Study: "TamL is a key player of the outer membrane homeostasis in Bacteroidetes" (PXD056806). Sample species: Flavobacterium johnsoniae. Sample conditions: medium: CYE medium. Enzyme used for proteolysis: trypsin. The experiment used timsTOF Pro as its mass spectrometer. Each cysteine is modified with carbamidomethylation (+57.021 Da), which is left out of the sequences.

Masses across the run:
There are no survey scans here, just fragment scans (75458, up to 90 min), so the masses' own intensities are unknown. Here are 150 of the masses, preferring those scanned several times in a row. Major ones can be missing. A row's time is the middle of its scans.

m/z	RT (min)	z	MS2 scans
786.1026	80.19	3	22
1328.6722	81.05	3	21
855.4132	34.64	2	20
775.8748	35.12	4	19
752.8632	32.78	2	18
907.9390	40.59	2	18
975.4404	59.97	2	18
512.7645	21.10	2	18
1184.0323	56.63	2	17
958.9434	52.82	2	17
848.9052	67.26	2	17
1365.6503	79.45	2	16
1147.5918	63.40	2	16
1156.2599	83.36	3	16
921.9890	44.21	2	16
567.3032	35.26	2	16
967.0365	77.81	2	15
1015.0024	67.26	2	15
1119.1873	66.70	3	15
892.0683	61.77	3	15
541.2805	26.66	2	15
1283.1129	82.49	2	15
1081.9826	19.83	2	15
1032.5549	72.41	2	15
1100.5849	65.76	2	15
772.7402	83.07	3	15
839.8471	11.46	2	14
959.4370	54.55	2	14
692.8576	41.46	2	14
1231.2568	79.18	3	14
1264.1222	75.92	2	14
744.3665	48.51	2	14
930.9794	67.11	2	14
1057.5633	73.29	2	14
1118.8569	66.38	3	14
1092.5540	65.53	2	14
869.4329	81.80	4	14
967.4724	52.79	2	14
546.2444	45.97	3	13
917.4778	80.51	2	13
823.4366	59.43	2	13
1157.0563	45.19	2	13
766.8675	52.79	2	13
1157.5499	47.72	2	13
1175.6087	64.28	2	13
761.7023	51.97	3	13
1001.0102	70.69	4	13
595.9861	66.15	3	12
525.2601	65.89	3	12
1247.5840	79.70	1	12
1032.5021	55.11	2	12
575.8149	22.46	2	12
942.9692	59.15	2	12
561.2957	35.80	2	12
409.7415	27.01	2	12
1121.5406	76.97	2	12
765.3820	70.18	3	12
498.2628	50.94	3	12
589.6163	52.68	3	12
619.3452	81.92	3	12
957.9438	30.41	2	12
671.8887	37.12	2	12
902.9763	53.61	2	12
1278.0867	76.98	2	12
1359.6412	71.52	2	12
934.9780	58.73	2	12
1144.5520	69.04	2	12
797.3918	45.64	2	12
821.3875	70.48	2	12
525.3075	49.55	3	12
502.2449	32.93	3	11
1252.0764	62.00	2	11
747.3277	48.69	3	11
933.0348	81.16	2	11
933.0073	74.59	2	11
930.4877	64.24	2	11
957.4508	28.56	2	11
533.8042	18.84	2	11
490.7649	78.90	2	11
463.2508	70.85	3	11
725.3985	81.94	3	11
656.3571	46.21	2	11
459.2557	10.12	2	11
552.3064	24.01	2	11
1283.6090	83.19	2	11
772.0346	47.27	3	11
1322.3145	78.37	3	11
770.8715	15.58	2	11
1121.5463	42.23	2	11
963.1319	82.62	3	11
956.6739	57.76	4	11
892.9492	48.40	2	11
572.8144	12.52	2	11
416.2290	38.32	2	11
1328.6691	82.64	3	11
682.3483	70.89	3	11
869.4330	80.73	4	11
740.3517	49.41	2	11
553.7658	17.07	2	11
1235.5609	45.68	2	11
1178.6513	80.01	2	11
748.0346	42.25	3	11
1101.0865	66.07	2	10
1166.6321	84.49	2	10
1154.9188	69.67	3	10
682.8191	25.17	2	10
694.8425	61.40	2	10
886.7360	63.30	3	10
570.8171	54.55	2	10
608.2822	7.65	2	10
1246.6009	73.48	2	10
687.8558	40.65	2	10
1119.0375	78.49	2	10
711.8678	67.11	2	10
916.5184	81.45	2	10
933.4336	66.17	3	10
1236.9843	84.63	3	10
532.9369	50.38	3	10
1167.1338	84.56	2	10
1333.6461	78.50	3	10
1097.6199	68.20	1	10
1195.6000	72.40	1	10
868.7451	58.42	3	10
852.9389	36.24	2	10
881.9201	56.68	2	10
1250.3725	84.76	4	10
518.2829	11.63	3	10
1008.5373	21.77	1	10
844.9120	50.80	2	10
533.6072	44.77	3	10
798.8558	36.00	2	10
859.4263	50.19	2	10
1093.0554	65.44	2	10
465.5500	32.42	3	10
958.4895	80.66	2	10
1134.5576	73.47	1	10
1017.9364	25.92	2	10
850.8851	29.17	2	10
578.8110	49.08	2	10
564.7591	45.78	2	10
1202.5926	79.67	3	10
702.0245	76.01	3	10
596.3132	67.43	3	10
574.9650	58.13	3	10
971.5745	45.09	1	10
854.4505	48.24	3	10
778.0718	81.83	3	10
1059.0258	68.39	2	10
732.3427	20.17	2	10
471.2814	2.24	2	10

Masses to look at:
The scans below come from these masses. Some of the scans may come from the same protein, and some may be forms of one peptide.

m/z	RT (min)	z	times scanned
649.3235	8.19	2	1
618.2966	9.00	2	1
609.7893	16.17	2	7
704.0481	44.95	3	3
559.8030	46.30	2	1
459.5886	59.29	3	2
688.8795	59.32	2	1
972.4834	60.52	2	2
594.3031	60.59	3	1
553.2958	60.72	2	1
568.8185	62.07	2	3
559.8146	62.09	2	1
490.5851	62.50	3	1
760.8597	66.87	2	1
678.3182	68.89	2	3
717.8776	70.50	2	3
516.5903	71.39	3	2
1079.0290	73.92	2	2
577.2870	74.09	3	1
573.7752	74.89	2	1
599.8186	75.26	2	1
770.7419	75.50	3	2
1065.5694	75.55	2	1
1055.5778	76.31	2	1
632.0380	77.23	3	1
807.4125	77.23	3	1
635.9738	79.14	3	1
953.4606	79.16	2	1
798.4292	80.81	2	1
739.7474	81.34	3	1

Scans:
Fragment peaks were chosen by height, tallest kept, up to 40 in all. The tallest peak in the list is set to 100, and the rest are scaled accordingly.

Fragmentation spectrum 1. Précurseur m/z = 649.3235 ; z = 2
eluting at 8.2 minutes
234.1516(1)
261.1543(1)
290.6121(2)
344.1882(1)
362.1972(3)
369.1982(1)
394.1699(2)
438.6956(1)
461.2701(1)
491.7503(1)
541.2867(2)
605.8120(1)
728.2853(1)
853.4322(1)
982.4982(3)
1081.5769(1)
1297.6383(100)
Peptide call: unidentified

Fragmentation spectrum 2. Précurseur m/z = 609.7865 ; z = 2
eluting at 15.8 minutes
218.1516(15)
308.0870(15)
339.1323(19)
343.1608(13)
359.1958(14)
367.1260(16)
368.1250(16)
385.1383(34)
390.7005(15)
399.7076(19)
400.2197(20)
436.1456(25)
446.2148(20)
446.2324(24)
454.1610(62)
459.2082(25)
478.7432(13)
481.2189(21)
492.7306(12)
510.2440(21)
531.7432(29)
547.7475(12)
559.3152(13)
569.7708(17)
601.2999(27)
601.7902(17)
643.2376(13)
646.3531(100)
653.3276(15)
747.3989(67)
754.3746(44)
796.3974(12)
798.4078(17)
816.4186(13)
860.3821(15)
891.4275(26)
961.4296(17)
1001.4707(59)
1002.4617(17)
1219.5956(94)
Peptide call: [Gln->pyro-Glu]-QDGTSTSLNNAK - secure
Peak identities:
* 218.15 = y2
* 367.13 = b4-H2O
* 385.14 = b4
* 446.23 = y4
* 454.16 = b5-H2O
* 559.32 = y5
* 646.35 = y6
* 747.40 = y7
* 816.42 = y8-H2O

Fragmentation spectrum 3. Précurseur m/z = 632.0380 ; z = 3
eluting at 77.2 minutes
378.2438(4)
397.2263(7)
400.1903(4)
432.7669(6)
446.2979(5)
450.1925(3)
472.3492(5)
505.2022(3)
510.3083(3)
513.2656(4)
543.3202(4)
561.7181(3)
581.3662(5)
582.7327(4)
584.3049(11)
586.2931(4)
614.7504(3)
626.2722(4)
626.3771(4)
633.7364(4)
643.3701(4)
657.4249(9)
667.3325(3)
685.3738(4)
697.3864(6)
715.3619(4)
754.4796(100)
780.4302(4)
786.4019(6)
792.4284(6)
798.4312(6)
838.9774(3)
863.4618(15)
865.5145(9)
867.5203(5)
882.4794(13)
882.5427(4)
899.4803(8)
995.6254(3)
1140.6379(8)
Peptide call: AIGQDVLTTLQPGQLLVK - probable
Peak identities:
* 472.35 = y4
* 584.30 = b6
* 657.42 = y6
* 697.39 = b7
* 754.48 = y7
* 780.43 = b8-H2O
* 798.43 = b8
* 865.51 = y8-NH3
* 882.54 = y8
* 899.48 = b9
* 995.63 = y9
* 1140.64 = b11

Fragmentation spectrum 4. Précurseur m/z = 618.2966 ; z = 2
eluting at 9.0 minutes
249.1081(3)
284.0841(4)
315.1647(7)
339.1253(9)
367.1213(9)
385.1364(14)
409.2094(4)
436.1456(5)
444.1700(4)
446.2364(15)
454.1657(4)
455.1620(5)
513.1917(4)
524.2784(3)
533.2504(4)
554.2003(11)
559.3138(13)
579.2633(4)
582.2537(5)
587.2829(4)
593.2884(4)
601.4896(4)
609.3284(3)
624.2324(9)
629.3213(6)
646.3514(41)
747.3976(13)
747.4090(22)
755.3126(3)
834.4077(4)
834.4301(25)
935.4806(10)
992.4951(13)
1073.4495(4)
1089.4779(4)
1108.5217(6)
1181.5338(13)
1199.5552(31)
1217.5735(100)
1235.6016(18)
Relative to scan 2, this peptide measures about 17.02 Da heavier. Shared peaks include scan 2's y4, y5, y6 and y7.
Peptide call: QDGTSTSLNNAK - secure
Peak identities:
* 284.08 = b3-NH3
* 315.16 = y3-NH3
* 385.14 = b4-NH3
* 409.21 = y8-NH3^2
* 446.24 = y4
* 559.31 = y5
* 629.32 = y6-NH3
* 646.35 = y6
* 747.40 = y7
* 834.43 = y8
* 935.48 = y9
* 992.50 = y10
* 1089.48 = b11

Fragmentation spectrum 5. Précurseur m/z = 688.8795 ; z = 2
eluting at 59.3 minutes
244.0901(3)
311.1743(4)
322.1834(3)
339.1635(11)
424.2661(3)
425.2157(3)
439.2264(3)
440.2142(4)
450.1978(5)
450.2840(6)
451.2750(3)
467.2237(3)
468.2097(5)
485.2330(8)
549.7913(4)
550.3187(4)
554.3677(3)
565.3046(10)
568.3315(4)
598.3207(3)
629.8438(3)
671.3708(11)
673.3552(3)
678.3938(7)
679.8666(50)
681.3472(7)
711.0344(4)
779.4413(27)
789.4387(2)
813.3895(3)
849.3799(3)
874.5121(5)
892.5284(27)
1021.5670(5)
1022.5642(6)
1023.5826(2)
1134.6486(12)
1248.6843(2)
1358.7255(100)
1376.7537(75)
Peptide call: QNLEITLDKFR - secure
Peak identities:
* 322.18 = y2
* 339.16 = b3-NH3
* 450.28 = y3
* 467.22 = b4-H2O
* 468.21 = b4-NH3
* 485.23 = b4
* 565.30 = y4
* 598.32 = b5
* 678.39 = y5
* 679.87 = p-H2O^2
* 681.35 = b6-H2O
* 779.44 = y6
* 874.51 = y7-H2O
* 892.53 = y7
* 1021.57 = y8
* 1022.56 = y8 M+1
* 1134.65 = y9
* 1248.68 = y10
* 1376.75 = p

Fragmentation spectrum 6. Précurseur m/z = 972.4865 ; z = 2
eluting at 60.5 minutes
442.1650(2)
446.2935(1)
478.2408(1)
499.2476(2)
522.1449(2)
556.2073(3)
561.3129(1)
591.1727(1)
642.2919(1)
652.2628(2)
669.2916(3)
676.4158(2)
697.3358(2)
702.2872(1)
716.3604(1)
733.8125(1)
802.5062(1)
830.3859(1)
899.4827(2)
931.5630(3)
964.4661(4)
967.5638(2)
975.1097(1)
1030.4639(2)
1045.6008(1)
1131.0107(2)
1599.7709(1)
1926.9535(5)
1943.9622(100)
Peptide call: NYYDLTEDQKIDVLSK - probable
Peak identities:
* 446.29 = y4
* 556.21 = b4
* 652.26 = b5-NH3
* 669.29 = b5
* 802.51 = y7
* 1045.60 = y9
* 1943.96 = p

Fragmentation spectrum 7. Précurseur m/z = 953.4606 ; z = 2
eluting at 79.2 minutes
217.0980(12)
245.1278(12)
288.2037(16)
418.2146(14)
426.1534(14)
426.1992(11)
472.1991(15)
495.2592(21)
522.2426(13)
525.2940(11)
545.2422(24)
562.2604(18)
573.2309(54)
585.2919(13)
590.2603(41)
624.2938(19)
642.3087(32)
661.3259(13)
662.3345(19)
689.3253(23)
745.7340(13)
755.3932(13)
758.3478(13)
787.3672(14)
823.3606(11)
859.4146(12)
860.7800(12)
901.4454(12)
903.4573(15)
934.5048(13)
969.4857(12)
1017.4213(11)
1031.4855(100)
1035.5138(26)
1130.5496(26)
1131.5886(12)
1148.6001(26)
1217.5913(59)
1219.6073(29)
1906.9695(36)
Peptide call: NVDNFVSVMLYEANYK - probable
Peak identities:
* 495.26 = y4
* 562.26 = a5
* 573.23 = b5-NH3
* 590.26 = b5
* 624.29 = y5
* 689.33 = b6
* 758.35 = b7-H2O
* 787.37 = y6
* 1031.49 = y8
* 1130.55 = y9
* 1217.59 = y10
Looks chimeric with: LENDLGILGEEALQNFK/2 at m/z 951.99, with b5 585.29, b6 642.31, b7 755.39, y9 1035.51, y10 1148.60

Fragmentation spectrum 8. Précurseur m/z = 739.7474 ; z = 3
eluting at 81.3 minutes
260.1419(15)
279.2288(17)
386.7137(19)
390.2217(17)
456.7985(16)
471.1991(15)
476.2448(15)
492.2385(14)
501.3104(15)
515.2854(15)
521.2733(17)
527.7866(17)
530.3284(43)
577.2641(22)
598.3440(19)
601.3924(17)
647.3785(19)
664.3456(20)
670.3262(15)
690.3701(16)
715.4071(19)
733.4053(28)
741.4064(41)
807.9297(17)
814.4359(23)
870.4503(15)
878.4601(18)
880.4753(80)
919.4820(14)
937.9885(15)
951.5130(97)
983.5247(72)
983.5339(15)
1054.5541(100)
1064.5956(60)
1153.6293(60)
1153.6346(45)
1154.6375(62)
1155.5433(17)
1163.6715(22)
Peptide call: MGLKVPEDLAVIAFTDGIISK - probable
Peak identities:
* 527.79 = b10^2
* 715.41 = y7-H2O
* 733.41 = y7
* 870.45 = b8
* 880.48 = y8
* 951.51 = y9
* 983.52 = b9
* 983.53 = b19-H2O^2
* 1054.55 = b10
* 1064.60 = y10
* 1153.63 = b11
* 1154.64 = b11 M+1
* 1163.67 = y11

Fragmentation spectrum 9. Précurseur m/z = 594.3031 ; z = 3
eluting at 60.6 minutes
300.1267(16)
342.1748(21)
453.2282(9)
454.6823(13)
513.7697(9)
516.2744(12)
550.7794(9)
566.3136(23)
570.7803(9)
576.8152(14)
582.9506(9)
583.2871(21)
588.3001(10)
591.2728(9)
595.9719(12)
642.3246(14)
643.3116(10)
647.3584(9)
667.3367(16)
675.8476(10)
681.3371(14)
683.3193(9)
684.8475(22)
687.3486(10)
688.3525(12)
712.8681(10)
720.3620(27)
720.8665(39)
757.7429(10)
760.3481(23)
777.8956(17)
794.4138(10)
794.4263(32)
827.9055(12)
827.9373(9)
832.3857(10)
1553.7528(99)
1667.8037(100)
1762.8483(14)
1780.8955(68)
Peptide call: LNNASETEKIDLMFR - secure
Peak identities:
* 342.17 = b3
* 453.23 = y3
* 550.78 = b10^2
* 566.31 = y4
* 576.82 = y9^2
* 588.30 = p-H2O^3
* 675.85 = y11-H2O^2
* 681.34 = y5
* 684.85 = y11^2
* 720.36 = y12^2
* 720.87 = y12^2 M+1
* 794.43 = y6
* 1553.75 = y13
* 1667.80 = y14
* 1780.90 = p

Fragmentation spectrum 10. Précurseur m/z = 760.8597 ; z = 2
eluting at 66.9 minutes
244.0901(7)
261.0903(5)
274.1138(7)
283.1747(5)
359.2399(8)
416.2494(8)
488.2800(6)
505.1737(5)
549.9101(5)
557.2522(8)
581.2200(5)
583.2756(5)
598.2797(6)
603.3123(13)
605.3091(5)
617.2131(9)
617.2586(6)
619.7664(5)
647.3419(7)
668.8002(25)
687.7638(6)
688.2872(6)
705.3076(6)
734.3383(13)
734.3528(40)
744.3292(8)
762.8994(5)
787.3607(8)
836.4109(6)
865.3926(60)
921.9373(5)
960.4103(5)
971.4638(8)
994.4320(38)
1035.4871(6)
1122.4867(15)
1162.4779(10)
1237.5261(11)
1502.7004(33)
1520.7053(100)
Peptide call: LAVDQEMMDEIAR - secure
Peak identities:
* 261.09 = internal EM
* 359.24 = y3
* 488.28 = y4
* 603.31 = y5
* 668.80 = y11^2
* 734.35 = y6
* 787.36 = b7
* 865.39 = y7
* 994.43 = y8
* 1122.49 = y9
* 1162.48 = b10
* 1237.53 = y10
* 1520.71 = p

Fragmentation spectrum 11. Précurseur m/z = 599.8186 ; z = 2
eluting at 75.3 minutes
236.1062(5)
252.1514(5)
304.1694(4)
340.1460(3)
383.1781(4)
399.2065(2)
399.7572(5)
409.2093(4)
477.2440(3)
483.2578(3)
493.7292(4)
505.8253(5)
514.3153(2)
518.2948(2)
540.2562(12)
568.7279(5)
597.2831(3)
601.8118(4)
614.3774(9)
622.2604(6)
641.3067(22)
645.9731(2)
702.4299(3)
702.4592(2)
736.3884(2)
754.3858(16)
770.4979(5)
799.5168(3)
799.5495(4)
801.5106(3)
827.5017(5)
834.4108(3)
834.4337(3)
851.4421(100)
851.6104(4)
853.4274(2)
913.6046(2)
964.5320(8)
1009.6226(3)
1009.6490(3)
Peptide call: SFLPLTAYMR - secure
Peak identities:
* 540.26 = y4
* 641.31 = y5
* 736.39 = y6-H2O
* 754.39 = y6
* 834.41 = y7-NH3
* 851.44 = y7
* 964.53 = y8

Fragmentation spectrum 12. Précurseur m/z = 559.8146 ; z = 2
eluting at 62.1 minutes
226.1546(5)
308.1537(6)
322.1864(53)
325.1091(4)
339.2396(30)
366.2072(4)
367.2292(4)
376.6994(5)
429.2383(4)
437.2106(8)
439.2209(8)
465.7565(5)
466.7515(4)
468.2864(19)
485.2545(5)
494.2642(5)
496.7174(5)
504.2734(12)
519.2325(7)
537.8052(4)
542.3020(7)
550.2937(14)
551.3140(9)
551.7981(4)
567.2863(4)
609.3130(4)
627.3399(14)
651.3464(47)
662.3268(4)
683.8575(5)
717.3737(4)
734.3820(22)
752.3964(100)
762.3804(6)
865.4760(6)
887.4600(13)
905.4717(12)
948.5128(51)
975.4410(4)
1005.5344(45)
Peptide call: IGT[Dehydrated]ITTIDFR - favoured; or IGT[Dehydrated]ITTLDFR - outside chance
Mass alone cannot separate the I and L versions.
Peak identities (first sequence):
* 226.15 = a3
* 322.19 = y2
* 339.24 = a4
* 367.23 = b4
* 376.70 = y6^2
* 437.21 = y3
* 465.76 = y8-H2O^2
* 468.29 = b5
* 494.26 = y9-H2O^2
* 550.29 = y4
* 551.31 = b6-H2O
* 651.35 = y5
* 734.38 = y6-H2O
* 752.40 = y6
* 865.48 = y7
* 948.51 = y8
* 1005.53 = y9

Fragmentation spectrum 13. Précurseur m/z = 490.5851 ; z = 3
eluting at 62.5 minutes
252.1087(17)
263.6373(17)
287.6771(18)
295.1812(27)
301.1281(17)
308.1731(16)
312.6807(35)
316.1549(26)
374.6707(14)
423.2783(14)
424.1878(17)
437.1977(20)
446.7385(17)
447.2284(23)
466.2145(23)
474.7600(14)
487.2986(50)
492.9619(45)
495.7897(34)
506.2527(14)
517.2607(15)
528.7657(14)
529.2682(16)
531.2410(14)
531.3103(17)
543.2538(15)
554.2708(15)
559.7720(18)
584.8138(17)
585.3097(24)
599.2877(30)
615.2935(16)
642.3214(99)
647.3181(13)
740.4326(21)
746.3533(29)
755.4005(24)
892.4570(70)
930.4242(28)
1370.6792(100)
Peptide call: VSDLYHNSLFFK - probable
Peak identities:
* 446.74 = y7^2
* 506.25 = b9-H2O^2
* 584.81 = y9^2
* 642.32 = y10^2
* 755.40 = y6
* 892.46 = y7
* 1370.68 = y11

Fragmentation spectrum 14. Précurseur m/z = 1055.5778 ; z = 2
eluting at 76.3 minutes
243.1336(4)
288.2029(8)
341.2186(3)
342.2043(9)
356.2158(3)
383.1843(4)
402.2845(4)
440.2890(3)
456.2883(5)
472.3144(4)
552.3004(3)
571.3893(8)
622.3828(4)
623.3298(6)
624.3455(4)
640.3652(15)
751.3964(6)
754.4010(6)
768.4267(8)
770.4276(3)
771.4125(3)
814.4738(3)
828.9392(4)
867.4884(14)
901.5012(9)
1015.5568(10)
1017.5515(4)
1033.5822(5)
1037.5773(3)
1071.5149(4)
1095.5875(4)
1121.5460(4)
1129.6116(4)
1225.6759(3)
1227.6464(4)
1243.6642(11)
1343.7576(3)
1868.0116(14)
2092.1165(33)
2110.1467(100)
Peptide call: LEVLNAQVDLNSDQVALLR - secure
Peak identities:
* 243.13 = b2
* 288.20 = y2
* 342.20 = b3
* 552.30 = b5-NH3
* 571.39 = y5
* 623.33 = b6-NH3
* 640.37 = b6
* 751.40 = b7-NH3
* 768.43 = b7
* 771.41 = y14^2
* 814.47 = y7
* 867.49 = b8
* 901.50 = y8
* 1015.56 = y9
* 1095.59 = b10
* 1243.66 = y11
* 1868.01 = y17
* 2110.15 = p

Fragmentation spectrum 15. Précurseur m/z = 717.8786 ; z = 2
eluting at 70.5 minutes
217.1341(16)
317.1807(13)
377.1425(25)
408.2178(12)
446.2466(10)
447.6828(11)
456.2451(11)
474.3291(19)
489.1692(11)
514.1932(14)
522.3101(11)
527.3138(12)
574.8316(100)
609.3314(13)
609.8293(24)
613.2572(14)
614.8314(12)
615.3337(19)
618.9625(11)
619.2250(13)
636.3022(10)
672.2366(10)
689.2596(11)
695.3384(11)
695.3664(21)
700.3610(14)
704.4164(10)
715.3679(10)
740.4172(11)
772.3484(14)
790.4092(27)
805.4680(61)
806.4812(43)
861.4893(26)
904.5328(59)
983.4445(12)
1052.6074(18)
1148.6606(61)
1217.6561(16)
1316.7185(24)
Peptide call: DGNPFVTTEITLK - probable
Peak identities:
* 474.33 = y4
* 514.19 = b5-NH3
* 574.83 = y10^2
* 613.26 = b6-NH3
* 704.42 = y6
* 805.47 = y7
* 904.53 = y8
* 1148.66 = y10

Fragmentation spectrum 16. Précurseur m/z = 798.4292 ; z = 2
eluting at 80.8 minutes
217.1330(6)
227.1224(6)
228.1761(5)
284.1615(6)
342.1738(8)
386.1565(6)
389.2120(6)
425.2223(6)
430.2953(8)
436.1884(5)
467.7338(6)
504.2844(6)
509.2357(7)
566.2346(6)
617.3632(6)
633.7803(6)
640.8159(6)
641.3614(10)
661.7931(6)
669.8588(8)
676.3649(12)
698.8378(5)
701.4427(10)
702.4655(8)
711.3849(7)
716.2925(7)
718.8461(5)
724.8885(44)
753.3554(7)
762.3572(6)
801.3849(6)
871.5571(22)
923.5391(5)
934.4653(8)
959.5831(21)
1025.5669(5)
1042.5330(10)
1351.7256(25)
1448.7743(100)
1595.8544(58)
Peptide call: FPPVISGLFDVYNK - uncertain
Peak identities:
* 217.13 = a2
* 641.36 = b6
* 676.36 = y12^2
* 724.89 = y13^2
* 1042.53 = y9
* 1351.73 = y12
* 1448.77 = y13

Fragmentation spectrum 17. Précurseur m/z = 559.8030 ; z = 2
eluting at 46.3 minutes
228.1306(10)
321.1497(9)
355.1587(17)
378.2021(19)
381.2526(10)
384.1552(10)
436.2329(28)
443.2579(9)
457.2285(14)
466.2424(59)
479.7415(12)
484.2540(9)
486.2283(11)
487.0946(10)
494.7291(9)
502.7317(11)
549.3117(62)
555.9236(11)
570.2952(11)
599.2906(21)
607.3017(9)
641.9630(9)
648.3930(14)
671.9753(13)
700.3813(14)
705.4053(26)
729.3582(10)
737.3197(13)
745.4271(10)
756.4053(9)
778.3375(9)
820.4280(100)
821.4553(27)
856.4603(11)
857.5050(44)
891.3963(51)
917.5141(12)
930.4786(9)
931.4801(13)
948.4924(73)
Peptide call: AVQN[Deamidated]GVINFR - secure
Peak identities:
* 436.23 = y3
* 466.24 = y8-NH3^2
* 549.31 = y4
* 570.30 = b6
* 648.39 = y5
* 705.41 = y6
* 820.43 = y7
* 931.48 = y8-NH3
* 948.49 = y8

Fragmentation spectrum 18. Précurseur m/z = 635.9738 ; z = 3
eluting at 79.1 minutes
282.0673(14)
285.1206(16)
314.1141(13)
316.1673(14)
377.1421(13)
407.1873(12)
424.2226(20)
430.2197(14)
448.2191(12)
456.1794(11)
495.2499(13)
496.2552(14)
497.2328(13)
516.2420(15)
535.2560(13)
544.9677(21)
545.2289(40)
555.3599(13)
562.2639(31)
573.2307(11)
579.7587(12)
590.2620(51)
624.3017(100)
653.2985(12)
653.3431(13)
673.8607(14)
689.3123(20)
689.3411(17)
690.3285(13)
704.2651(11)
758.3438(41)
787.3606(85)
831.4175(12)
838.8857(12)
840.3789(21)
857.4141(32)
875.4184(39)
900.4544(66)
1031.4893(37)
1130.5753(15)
The same neutral mass as scan 7, in a different charge state and at about the same time. Shared peaks include that scan's b5, b6, y4, y5, y6 and y8.
Peptide call: NVDNFVSVMLYEANYK - secure
Peak identities:
* 407.19 = y3-NH3
* 424.22 = y3
* 448.22 = internal NFVS
* 495.25 = y4
* 516.24 = y8^2
* 562.26 = a5
* 573.23 = b5-NH3
* 590.26 = b5
* 624.30 = y5
* 689.31 = b6
* 758.34 = b7-H2O
* 787.36 = y6
* 857.41 = b8-H2O
* 875.42 = b8
* 900.45 = y7
* 1031.49 = y8
* 1130.58 = y9

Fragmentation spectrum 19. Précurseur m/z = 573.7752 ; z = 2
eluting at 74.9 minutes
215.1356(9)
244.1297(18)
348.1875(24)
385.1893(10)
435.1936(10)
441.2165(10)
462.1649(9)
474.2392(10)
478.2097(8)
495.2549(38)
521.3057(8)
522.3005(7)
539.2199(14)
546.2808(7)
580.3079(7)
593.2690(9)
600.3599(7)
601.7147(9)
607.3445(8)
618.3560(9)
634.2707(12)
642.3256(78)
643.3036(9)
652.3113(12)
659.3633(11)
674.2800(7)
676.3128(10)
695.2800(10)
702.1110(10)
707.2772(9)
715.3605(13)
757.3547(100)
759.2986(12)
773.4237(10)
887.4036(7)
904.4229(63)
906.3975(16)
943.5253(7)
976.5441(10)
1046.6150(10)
Peptide call: EIFDFFSNK - secure
Peak identities:
* 215.14 = a2
* 244.13 = y2-NH3
* 348.19 = y3
* 495.25 = y4
* 642.33 = y5
* 757.35 = y6
* 887.40 = y7-NH3
* 904.42 = y7

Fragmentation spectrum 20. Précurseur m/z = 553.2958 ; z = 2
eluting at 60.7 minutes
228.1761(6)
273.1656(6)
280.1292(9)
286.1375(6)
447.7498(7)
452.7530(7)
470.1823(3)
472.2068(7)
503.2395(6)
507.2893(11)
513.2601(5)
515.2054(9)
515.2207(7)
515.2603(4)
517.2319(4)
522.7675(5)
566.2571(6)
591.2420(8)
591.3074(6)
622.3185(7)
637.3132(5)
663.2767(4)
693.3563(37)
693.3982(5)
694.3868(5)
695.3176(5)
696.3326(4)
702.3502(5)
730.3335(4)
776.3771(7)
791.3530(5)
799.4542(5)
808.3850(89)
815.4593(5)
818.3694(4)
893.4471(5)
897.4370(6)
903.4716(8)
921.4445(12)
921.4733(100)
Peptide call: ALLDADVNFK - secure
Peak identities:
* 286.14 = internal ADV
* 507.29 = y4
* 622.32 = y5
* 693.36 = y6
* 791.35 = y7-NH3
* 808.39 = y7
* 921.47 = y8

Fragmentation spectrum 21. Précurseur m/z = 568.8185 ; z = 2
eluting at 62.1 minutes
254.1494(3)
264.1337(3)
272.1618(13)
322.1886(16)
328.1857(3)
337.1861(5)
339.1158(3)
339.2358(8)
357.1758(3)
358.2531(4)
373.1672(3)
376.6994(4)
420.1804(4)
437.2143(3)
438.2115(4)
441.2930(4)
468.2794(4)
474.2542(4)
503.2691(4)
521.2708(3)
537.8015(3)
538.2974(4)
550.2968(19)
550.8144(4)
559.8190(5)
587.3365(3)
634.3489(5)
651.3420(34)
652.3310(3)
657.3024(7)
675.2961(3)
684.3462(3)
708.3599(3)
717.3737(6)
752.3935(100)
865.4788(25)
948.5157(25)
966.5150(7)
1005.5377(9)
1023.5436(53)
Peptide call: IGTITTIDFR - favoured; or IGTITTLDFR - outside chance
Mass alone cannot separate the I and L versions.
Peak identities (first sequence):
* 254.15 = b3-H2O
* 272.16 = b3
* 322.19 = y2
* 376.70 = y6^2
* 420.18 = y3-NH3
* 437.21 = y3
* 468.28 = b5-H2O
* 503.27 = y9-H2O^2
* 550.30 = y4
* 559.82 = p-H2O^2
* 587.34 = b6
* 651.34 = y5
* 752.39 = y6
* 865.48 = y7
* 948.52 = y8-H2O
* 966.52 = y8
* 1005.54 = y9-H2O
* 1023.54 = y9

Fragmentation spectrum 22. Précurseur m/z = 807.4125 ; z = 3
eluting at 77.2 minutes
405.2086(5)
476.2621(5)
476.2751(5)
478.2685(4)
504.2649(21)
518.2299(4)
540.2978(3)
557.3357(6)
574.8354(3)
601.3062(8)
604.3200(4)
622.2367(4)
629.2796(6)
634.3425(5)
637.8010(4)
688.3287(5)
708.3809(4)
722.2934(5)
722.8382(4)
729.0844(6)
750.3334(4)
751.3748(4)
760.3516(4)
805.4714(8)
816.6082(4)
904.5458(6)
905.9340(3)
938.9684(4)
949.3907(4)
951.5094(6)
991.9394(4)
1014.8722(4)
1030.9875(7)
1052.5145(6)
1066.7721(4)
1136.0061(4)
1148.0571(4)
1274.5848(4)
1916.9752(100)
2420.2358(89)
Against scan 15, the neutral mass is about 985.47 Da heavier. The peaks in common include that scan's y7, y8 and y10^2.
Peptide call: LGFWPGGDRDGNPFVTTEITLK - uncertain
Peak identities:
* 504.26 = b4
* 574.84 = y10^2
* 601.31 = b5
* 750.33 = b14-NH3^2
* 805.47 = y7
* 904.55 = y8
* 1916.98 = y18
* 2420.24 = p

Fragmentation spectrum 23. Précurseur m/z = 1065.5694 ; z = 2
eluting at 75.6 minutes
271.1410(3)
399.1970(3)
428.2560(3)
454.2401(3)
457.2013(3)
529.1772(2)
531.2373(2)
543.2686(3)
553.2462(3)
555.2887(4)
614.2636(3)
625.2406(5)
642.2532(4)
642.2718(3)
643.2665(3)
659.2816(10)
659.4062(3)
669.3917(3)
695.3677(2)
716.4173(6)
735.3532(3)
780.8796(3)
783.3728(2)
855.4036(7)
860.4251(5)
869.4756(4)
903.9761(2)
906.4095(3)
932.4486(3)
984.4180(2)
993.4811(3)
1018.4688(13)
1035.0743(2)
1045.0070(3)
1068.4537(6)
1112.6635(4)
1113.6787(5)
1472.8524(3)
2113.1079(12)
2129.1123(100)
Peptide call: LNGNMEPVYPSLVGGGVLSVK - probable
Peak identities:
* 399.20 = b4
* 642.25 = b6-NH3
* 659.28 = b6
* 659.41 = y7
* 716.42 = y8
* 855.40 = b8
* 1018.47 = b9
* 1112.66 = y12

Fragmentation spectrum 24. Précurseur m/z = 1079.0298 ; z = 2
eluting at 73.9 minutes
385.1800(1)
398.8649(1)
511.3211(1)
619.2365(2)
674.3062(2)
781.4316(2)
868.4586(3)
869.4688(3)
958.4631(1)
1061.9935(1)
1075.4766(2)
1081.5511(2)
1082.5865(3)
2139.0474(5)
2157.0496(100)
Peptide call: IEDVDTCEITISQLLHDR - uncertain
Peak identities:
* 781.43 = y6
* 868.46 = y7
* 869.47 = y7 M+1
* 1075.48 = b9
* 1082.59 = y9
* 2157.05 = p

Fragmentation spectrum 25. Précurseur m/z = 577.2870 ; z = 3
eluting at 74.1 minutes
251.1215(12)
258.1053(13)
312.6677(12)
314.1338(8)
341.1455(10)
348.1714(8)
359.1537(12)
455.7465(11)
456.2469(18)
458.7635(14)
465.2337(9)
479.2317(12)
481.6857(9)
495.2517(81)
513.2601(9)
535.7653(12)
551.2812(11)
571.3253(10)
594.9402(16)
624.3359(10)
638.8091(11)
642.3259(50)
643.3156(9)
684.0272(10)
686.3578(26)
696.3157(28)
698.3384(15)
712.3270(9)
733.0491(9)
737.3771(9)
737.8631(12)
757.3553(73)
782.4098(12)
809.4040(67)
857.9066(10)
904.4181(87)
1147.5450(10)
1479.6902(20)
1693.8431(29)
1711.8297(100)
Compared with scan 19, this peptide measures about 583.30 Da heavier. Shared peaks include scan 19's y4, y5, y6 and y7.
Peptide call: QETPKEIFDFFSNK - probable
Peak identities:
* 258.11 = b2
* 341.15 = b3-H2O
* 348.17 = b6-H2O^2
* 359.15 = b3
* 456.25 = internal ETPK
* 495.25 = y4
* 535.77 = b9-H2O^2
* 642.33 = y5
* 686.36 = y11^2
* 696.32 = b6-NH3
* 757.36 = y6
* 809.40 = b7-NH3
* 904.42 = y7

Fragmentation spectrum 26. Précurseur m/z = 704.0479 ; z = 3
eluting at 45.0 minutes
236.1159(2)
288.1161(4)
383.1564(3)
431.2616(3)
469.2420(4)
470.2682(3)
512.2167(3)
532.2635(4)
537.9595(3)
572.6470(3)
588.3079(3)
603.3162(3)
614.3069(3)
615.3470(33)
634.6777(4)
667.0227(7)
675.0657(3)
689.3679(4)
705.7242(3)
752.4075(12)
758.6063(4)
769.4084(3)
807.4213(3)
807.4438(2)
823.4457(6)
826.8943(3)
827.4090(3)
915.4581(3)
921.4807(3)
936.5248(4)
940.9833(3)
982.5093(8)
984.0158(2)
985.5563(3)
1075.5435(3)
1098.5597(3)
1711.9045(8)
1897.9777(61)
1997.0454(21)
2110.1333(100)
Peptide call: unidentified

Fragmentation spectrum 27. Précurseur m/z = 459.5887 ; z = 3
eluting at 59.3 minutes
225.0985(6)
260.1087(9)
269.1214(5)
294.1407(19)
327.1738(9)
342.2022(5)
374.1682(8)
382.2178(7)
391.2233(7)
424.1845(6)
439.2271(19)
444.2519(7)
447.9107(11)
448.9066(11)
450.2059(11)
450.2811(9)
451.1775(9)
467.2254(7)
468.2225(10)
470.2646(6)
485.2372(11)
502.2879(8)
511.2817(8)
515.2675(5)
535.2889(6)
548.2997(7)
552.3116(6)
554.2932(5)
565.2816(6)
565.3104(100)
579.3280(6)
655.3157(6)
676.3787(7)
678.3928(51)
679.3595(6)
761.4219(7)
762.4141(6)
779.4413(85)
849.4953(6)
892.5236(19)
Same neutral mass as scan 5, in a different charge state and at about the same time. Shared peaks include that scan's b4, y3, y4, y5, y6 and y7.
Peptide call: QNLEITLDKFR - secure
Peak identities:
* 225.10 = b2-H2O
* 450.28 = y3
* 467.23 = b4-H2O
* 485.24 = b4
* 502.29 = y8-H2O^2
* 511.28 = y8^2
* 565.31 = y4
* 678.39 = y5
* 761.42 = y6-H2O
* 762.41 = y6-NH3
* 779.44 = y6
* 892.52 = y7

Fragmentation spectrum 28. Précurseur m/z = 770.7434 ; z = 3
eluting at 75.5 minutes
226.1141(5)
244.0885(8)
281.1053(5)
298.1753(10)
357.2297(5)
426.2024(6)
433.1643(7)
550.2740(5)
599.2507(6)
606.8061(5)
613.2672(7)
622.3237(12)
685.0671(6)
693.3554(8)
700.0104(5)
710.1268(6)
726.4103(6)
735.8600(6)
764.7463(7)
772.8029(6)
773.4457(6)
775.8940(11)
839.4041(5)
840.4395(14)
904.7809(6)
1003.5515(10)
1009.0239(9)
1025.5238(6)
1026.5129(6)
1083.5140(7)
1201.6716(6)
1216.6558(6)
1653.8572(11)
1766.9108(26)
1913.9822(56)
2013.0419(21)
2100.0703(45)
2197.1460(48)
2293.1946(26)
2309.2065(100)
Peptide call: LPSVFLSQLNKNEFAAFQEK - probable
Peak identities:
* 298.18 = b3
* 622.32 = y5
* 693.36 = y6
* 726.41 = b7-H2O
* 764.75 = p-H2O^3
* 840.44 = y7
* 1009.02 = b18-H2O^2
* 1083.51 = y9
* 1766.91 = y15
* 1913.98 = y16
* 2013.04 = y17
* 2100.07 = y18
* 2197.15 = y19

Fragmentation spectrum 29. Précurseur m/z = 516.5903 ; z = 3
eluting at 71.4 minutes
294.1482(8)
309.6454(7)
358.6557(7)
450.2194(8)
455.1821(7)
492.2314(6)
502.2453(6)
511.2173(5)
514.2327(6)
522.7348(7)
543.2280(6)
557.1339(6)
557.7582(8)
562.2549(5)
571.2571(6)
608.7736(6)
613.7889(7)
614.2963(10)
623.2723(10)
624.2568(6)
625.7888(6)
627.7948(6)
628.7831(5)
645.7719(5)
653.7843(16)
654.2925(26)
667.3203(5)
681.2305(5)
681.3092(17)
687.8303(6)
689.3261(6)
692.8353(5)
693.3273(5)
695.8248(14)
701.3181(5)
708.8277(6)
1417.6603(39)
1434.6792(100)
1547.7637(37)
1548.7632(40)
Peptide call: no reliable match

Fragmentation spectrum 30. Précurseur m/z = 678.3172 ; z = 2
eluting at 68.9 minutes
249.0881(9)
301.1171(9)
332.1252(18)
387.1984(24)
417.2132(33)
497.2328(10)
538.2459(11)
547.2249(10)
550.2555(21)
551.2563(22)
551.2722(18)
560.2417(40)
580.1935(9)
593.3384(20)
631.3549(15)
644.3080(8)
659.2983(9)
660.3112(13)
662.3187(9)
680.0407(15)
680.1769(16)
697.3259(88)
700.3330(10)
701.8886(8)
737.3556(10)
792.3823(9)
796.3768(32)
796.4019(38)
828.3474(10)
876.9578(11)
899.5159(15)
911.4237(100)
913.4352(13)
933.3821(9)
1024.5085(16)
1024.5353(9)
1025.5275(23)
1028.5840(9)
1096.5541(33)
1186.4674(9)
Peptide call: MEAIDVFYPDR - secure
Peak identities:
* 332.13 = b3
* 387.20 = y3
* 550.26 = y4
* 560.24 = b5
* 659.30 = b6
* 697.33 = y5
* 796.40 = y6
* 911.42 = y7
* 1024.51 = y8

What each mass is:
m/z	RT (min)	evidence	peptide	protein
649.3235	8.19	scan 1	unassigned	-
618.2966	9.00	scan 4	QDGTSTSLNNAK	Outer membrane protein TolC (A0A1M5SL23)
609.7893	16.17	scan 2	[Gln->pyro-Glu]-QDGTSTSLNNAK	Outer membrane protein TolC (A0A1M5SL23)
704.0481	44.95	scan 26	unassigned	-
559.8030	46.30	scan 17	AVQN[Deamidated]GVINFR	Hypothetical lipoprotein (A5FM71)
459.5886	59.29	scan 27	QNLEITLDKFR	Outer membrane protein TolC (A0A1M5SL23)
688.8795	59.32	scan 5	QNLEITLDKFR	Outer membrane protein TolC (A0A1M5SL23)
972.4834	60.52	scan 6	NYYDLTEDQKIDVLSK	Phosphoenolpyruvate carboxylase (A0A1M5UYW8)
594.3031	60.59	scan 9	LNNASETEKIDLMFR	Phosphoenolpyruvate carboxylase (A0A1M5UYW8)
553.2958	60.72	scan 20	ALLDADVNFK	ffh
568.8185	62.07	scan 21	IGTITTIDFR (I or L uncertain)	Outer membrane protein TolC (A0A1M5SL23)
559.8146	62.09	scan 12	IGT[Dehydrated]ITTIDFR (I or L uncertain)	Outer membrane protein TolC (A0A1M5SL23)
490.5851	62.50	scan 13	VSDLYHNSLFFK	Phosphoenolpyruvate carboxylase (A0A1M5UYW8)
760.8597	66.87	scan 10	LAVDQEMMDEIAR	ffh
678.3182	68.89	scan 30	MEAIDVFYPDR	ffh
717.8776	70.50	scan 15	DGNPFVTTEITLK	Phosphoenolpyruvate carboxylase (A0A1M5UYW8)
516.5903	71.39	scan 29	unassigned	-
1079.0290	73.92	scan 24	IEDVDTCEITISQLLHDR (uncertain)	Transcriptional regulator, LacI family (A0A1M6QQ19), if the peptide is right
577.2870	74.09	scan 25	QETPKEIFDFFSNK	Phosphoenolpyruvate carboxylase (A0A1M5UYW8)
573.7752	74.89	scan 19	EIFDFFSNK	Phosphoenolpyruvate carboxylase (A0A1M5UYW8)
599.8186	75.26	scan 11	SFLPLTAYMR	Phosphoenolpyruvate carboxylase (A0A1M5UYW8)
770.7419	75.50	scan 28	LPSVFLSQLNKNEFAAFQEK	Peptidoglycan glycosyltransferase (A5FJX5)
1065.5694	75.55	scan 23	LNGNMEPVYPSLVGGGVLSVK	AsmA family protein (A5FJN3)
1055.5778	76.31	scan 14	LEVLNAQVDLNSDQVALLR	Outer membrane protein TolC (A0A1M5SL23)
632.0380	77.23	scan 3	AIGQDVLTTLQPGQLLVK	ffh
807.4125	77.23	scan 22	LGFWPGGDRDGNPFVTTEITLK (uncertain)	Phosphoenolpyruvate carboxylase (A0A1M5UYW8), if the peptide is right
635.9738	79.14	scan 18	NVDNFVSVMLYEANYK	Hypothetical lipoprotein (A5FM71)
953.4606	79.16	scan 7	NVDNFVSVMLYEANYK	Hypothetical lipoprotein (A5FM71)
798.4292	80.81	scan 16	FPPVISGLFDVYNK (uncertain)	Peptidoglycan glycosyltransferase (A5FJX5), if the peptide is right
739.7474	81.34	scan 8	MGLKVPEDLAVIAFTDGIISK	Transcriptional regulator, LacI family (A0A1M6QQ19)

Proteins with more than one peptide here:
- Scans 2, 4, 5, 12, 14, 21 and 27: 4 peptides of Outer membrane protein TolC (SAMN05444388_11041, A0A1M5SL23). These scans cover residues 85-96, 188-206 and 380-400 of its 436 residues.
- Scans 3, 10, 20 and 30: 4 peptides of Signal recognition particle protein (ffh, A0A1M5KVF0). These scans cover residues 37-46, 59-76, 194-206 and 278-288 of its 450 residues.
- Scans 6, 9, 11, 13, 15, 19 and 25: 7 peptides of Phosphoenolpyruvate carboxylase (SAMN05444388_11547, A0A1M5UYW8). These scans cover residues 54-67, 69-83, 247-259, 388-403, 728-739 and 752-761 of its 861 residues. Scan 22 may belong here too.
- Scans 7, 17 and 18: 2 peptides of Hypothetical lipoprotein (Fjoh_0663, A5FM71). These scans cover residues 153-168 and 342-351 of its 562 residues.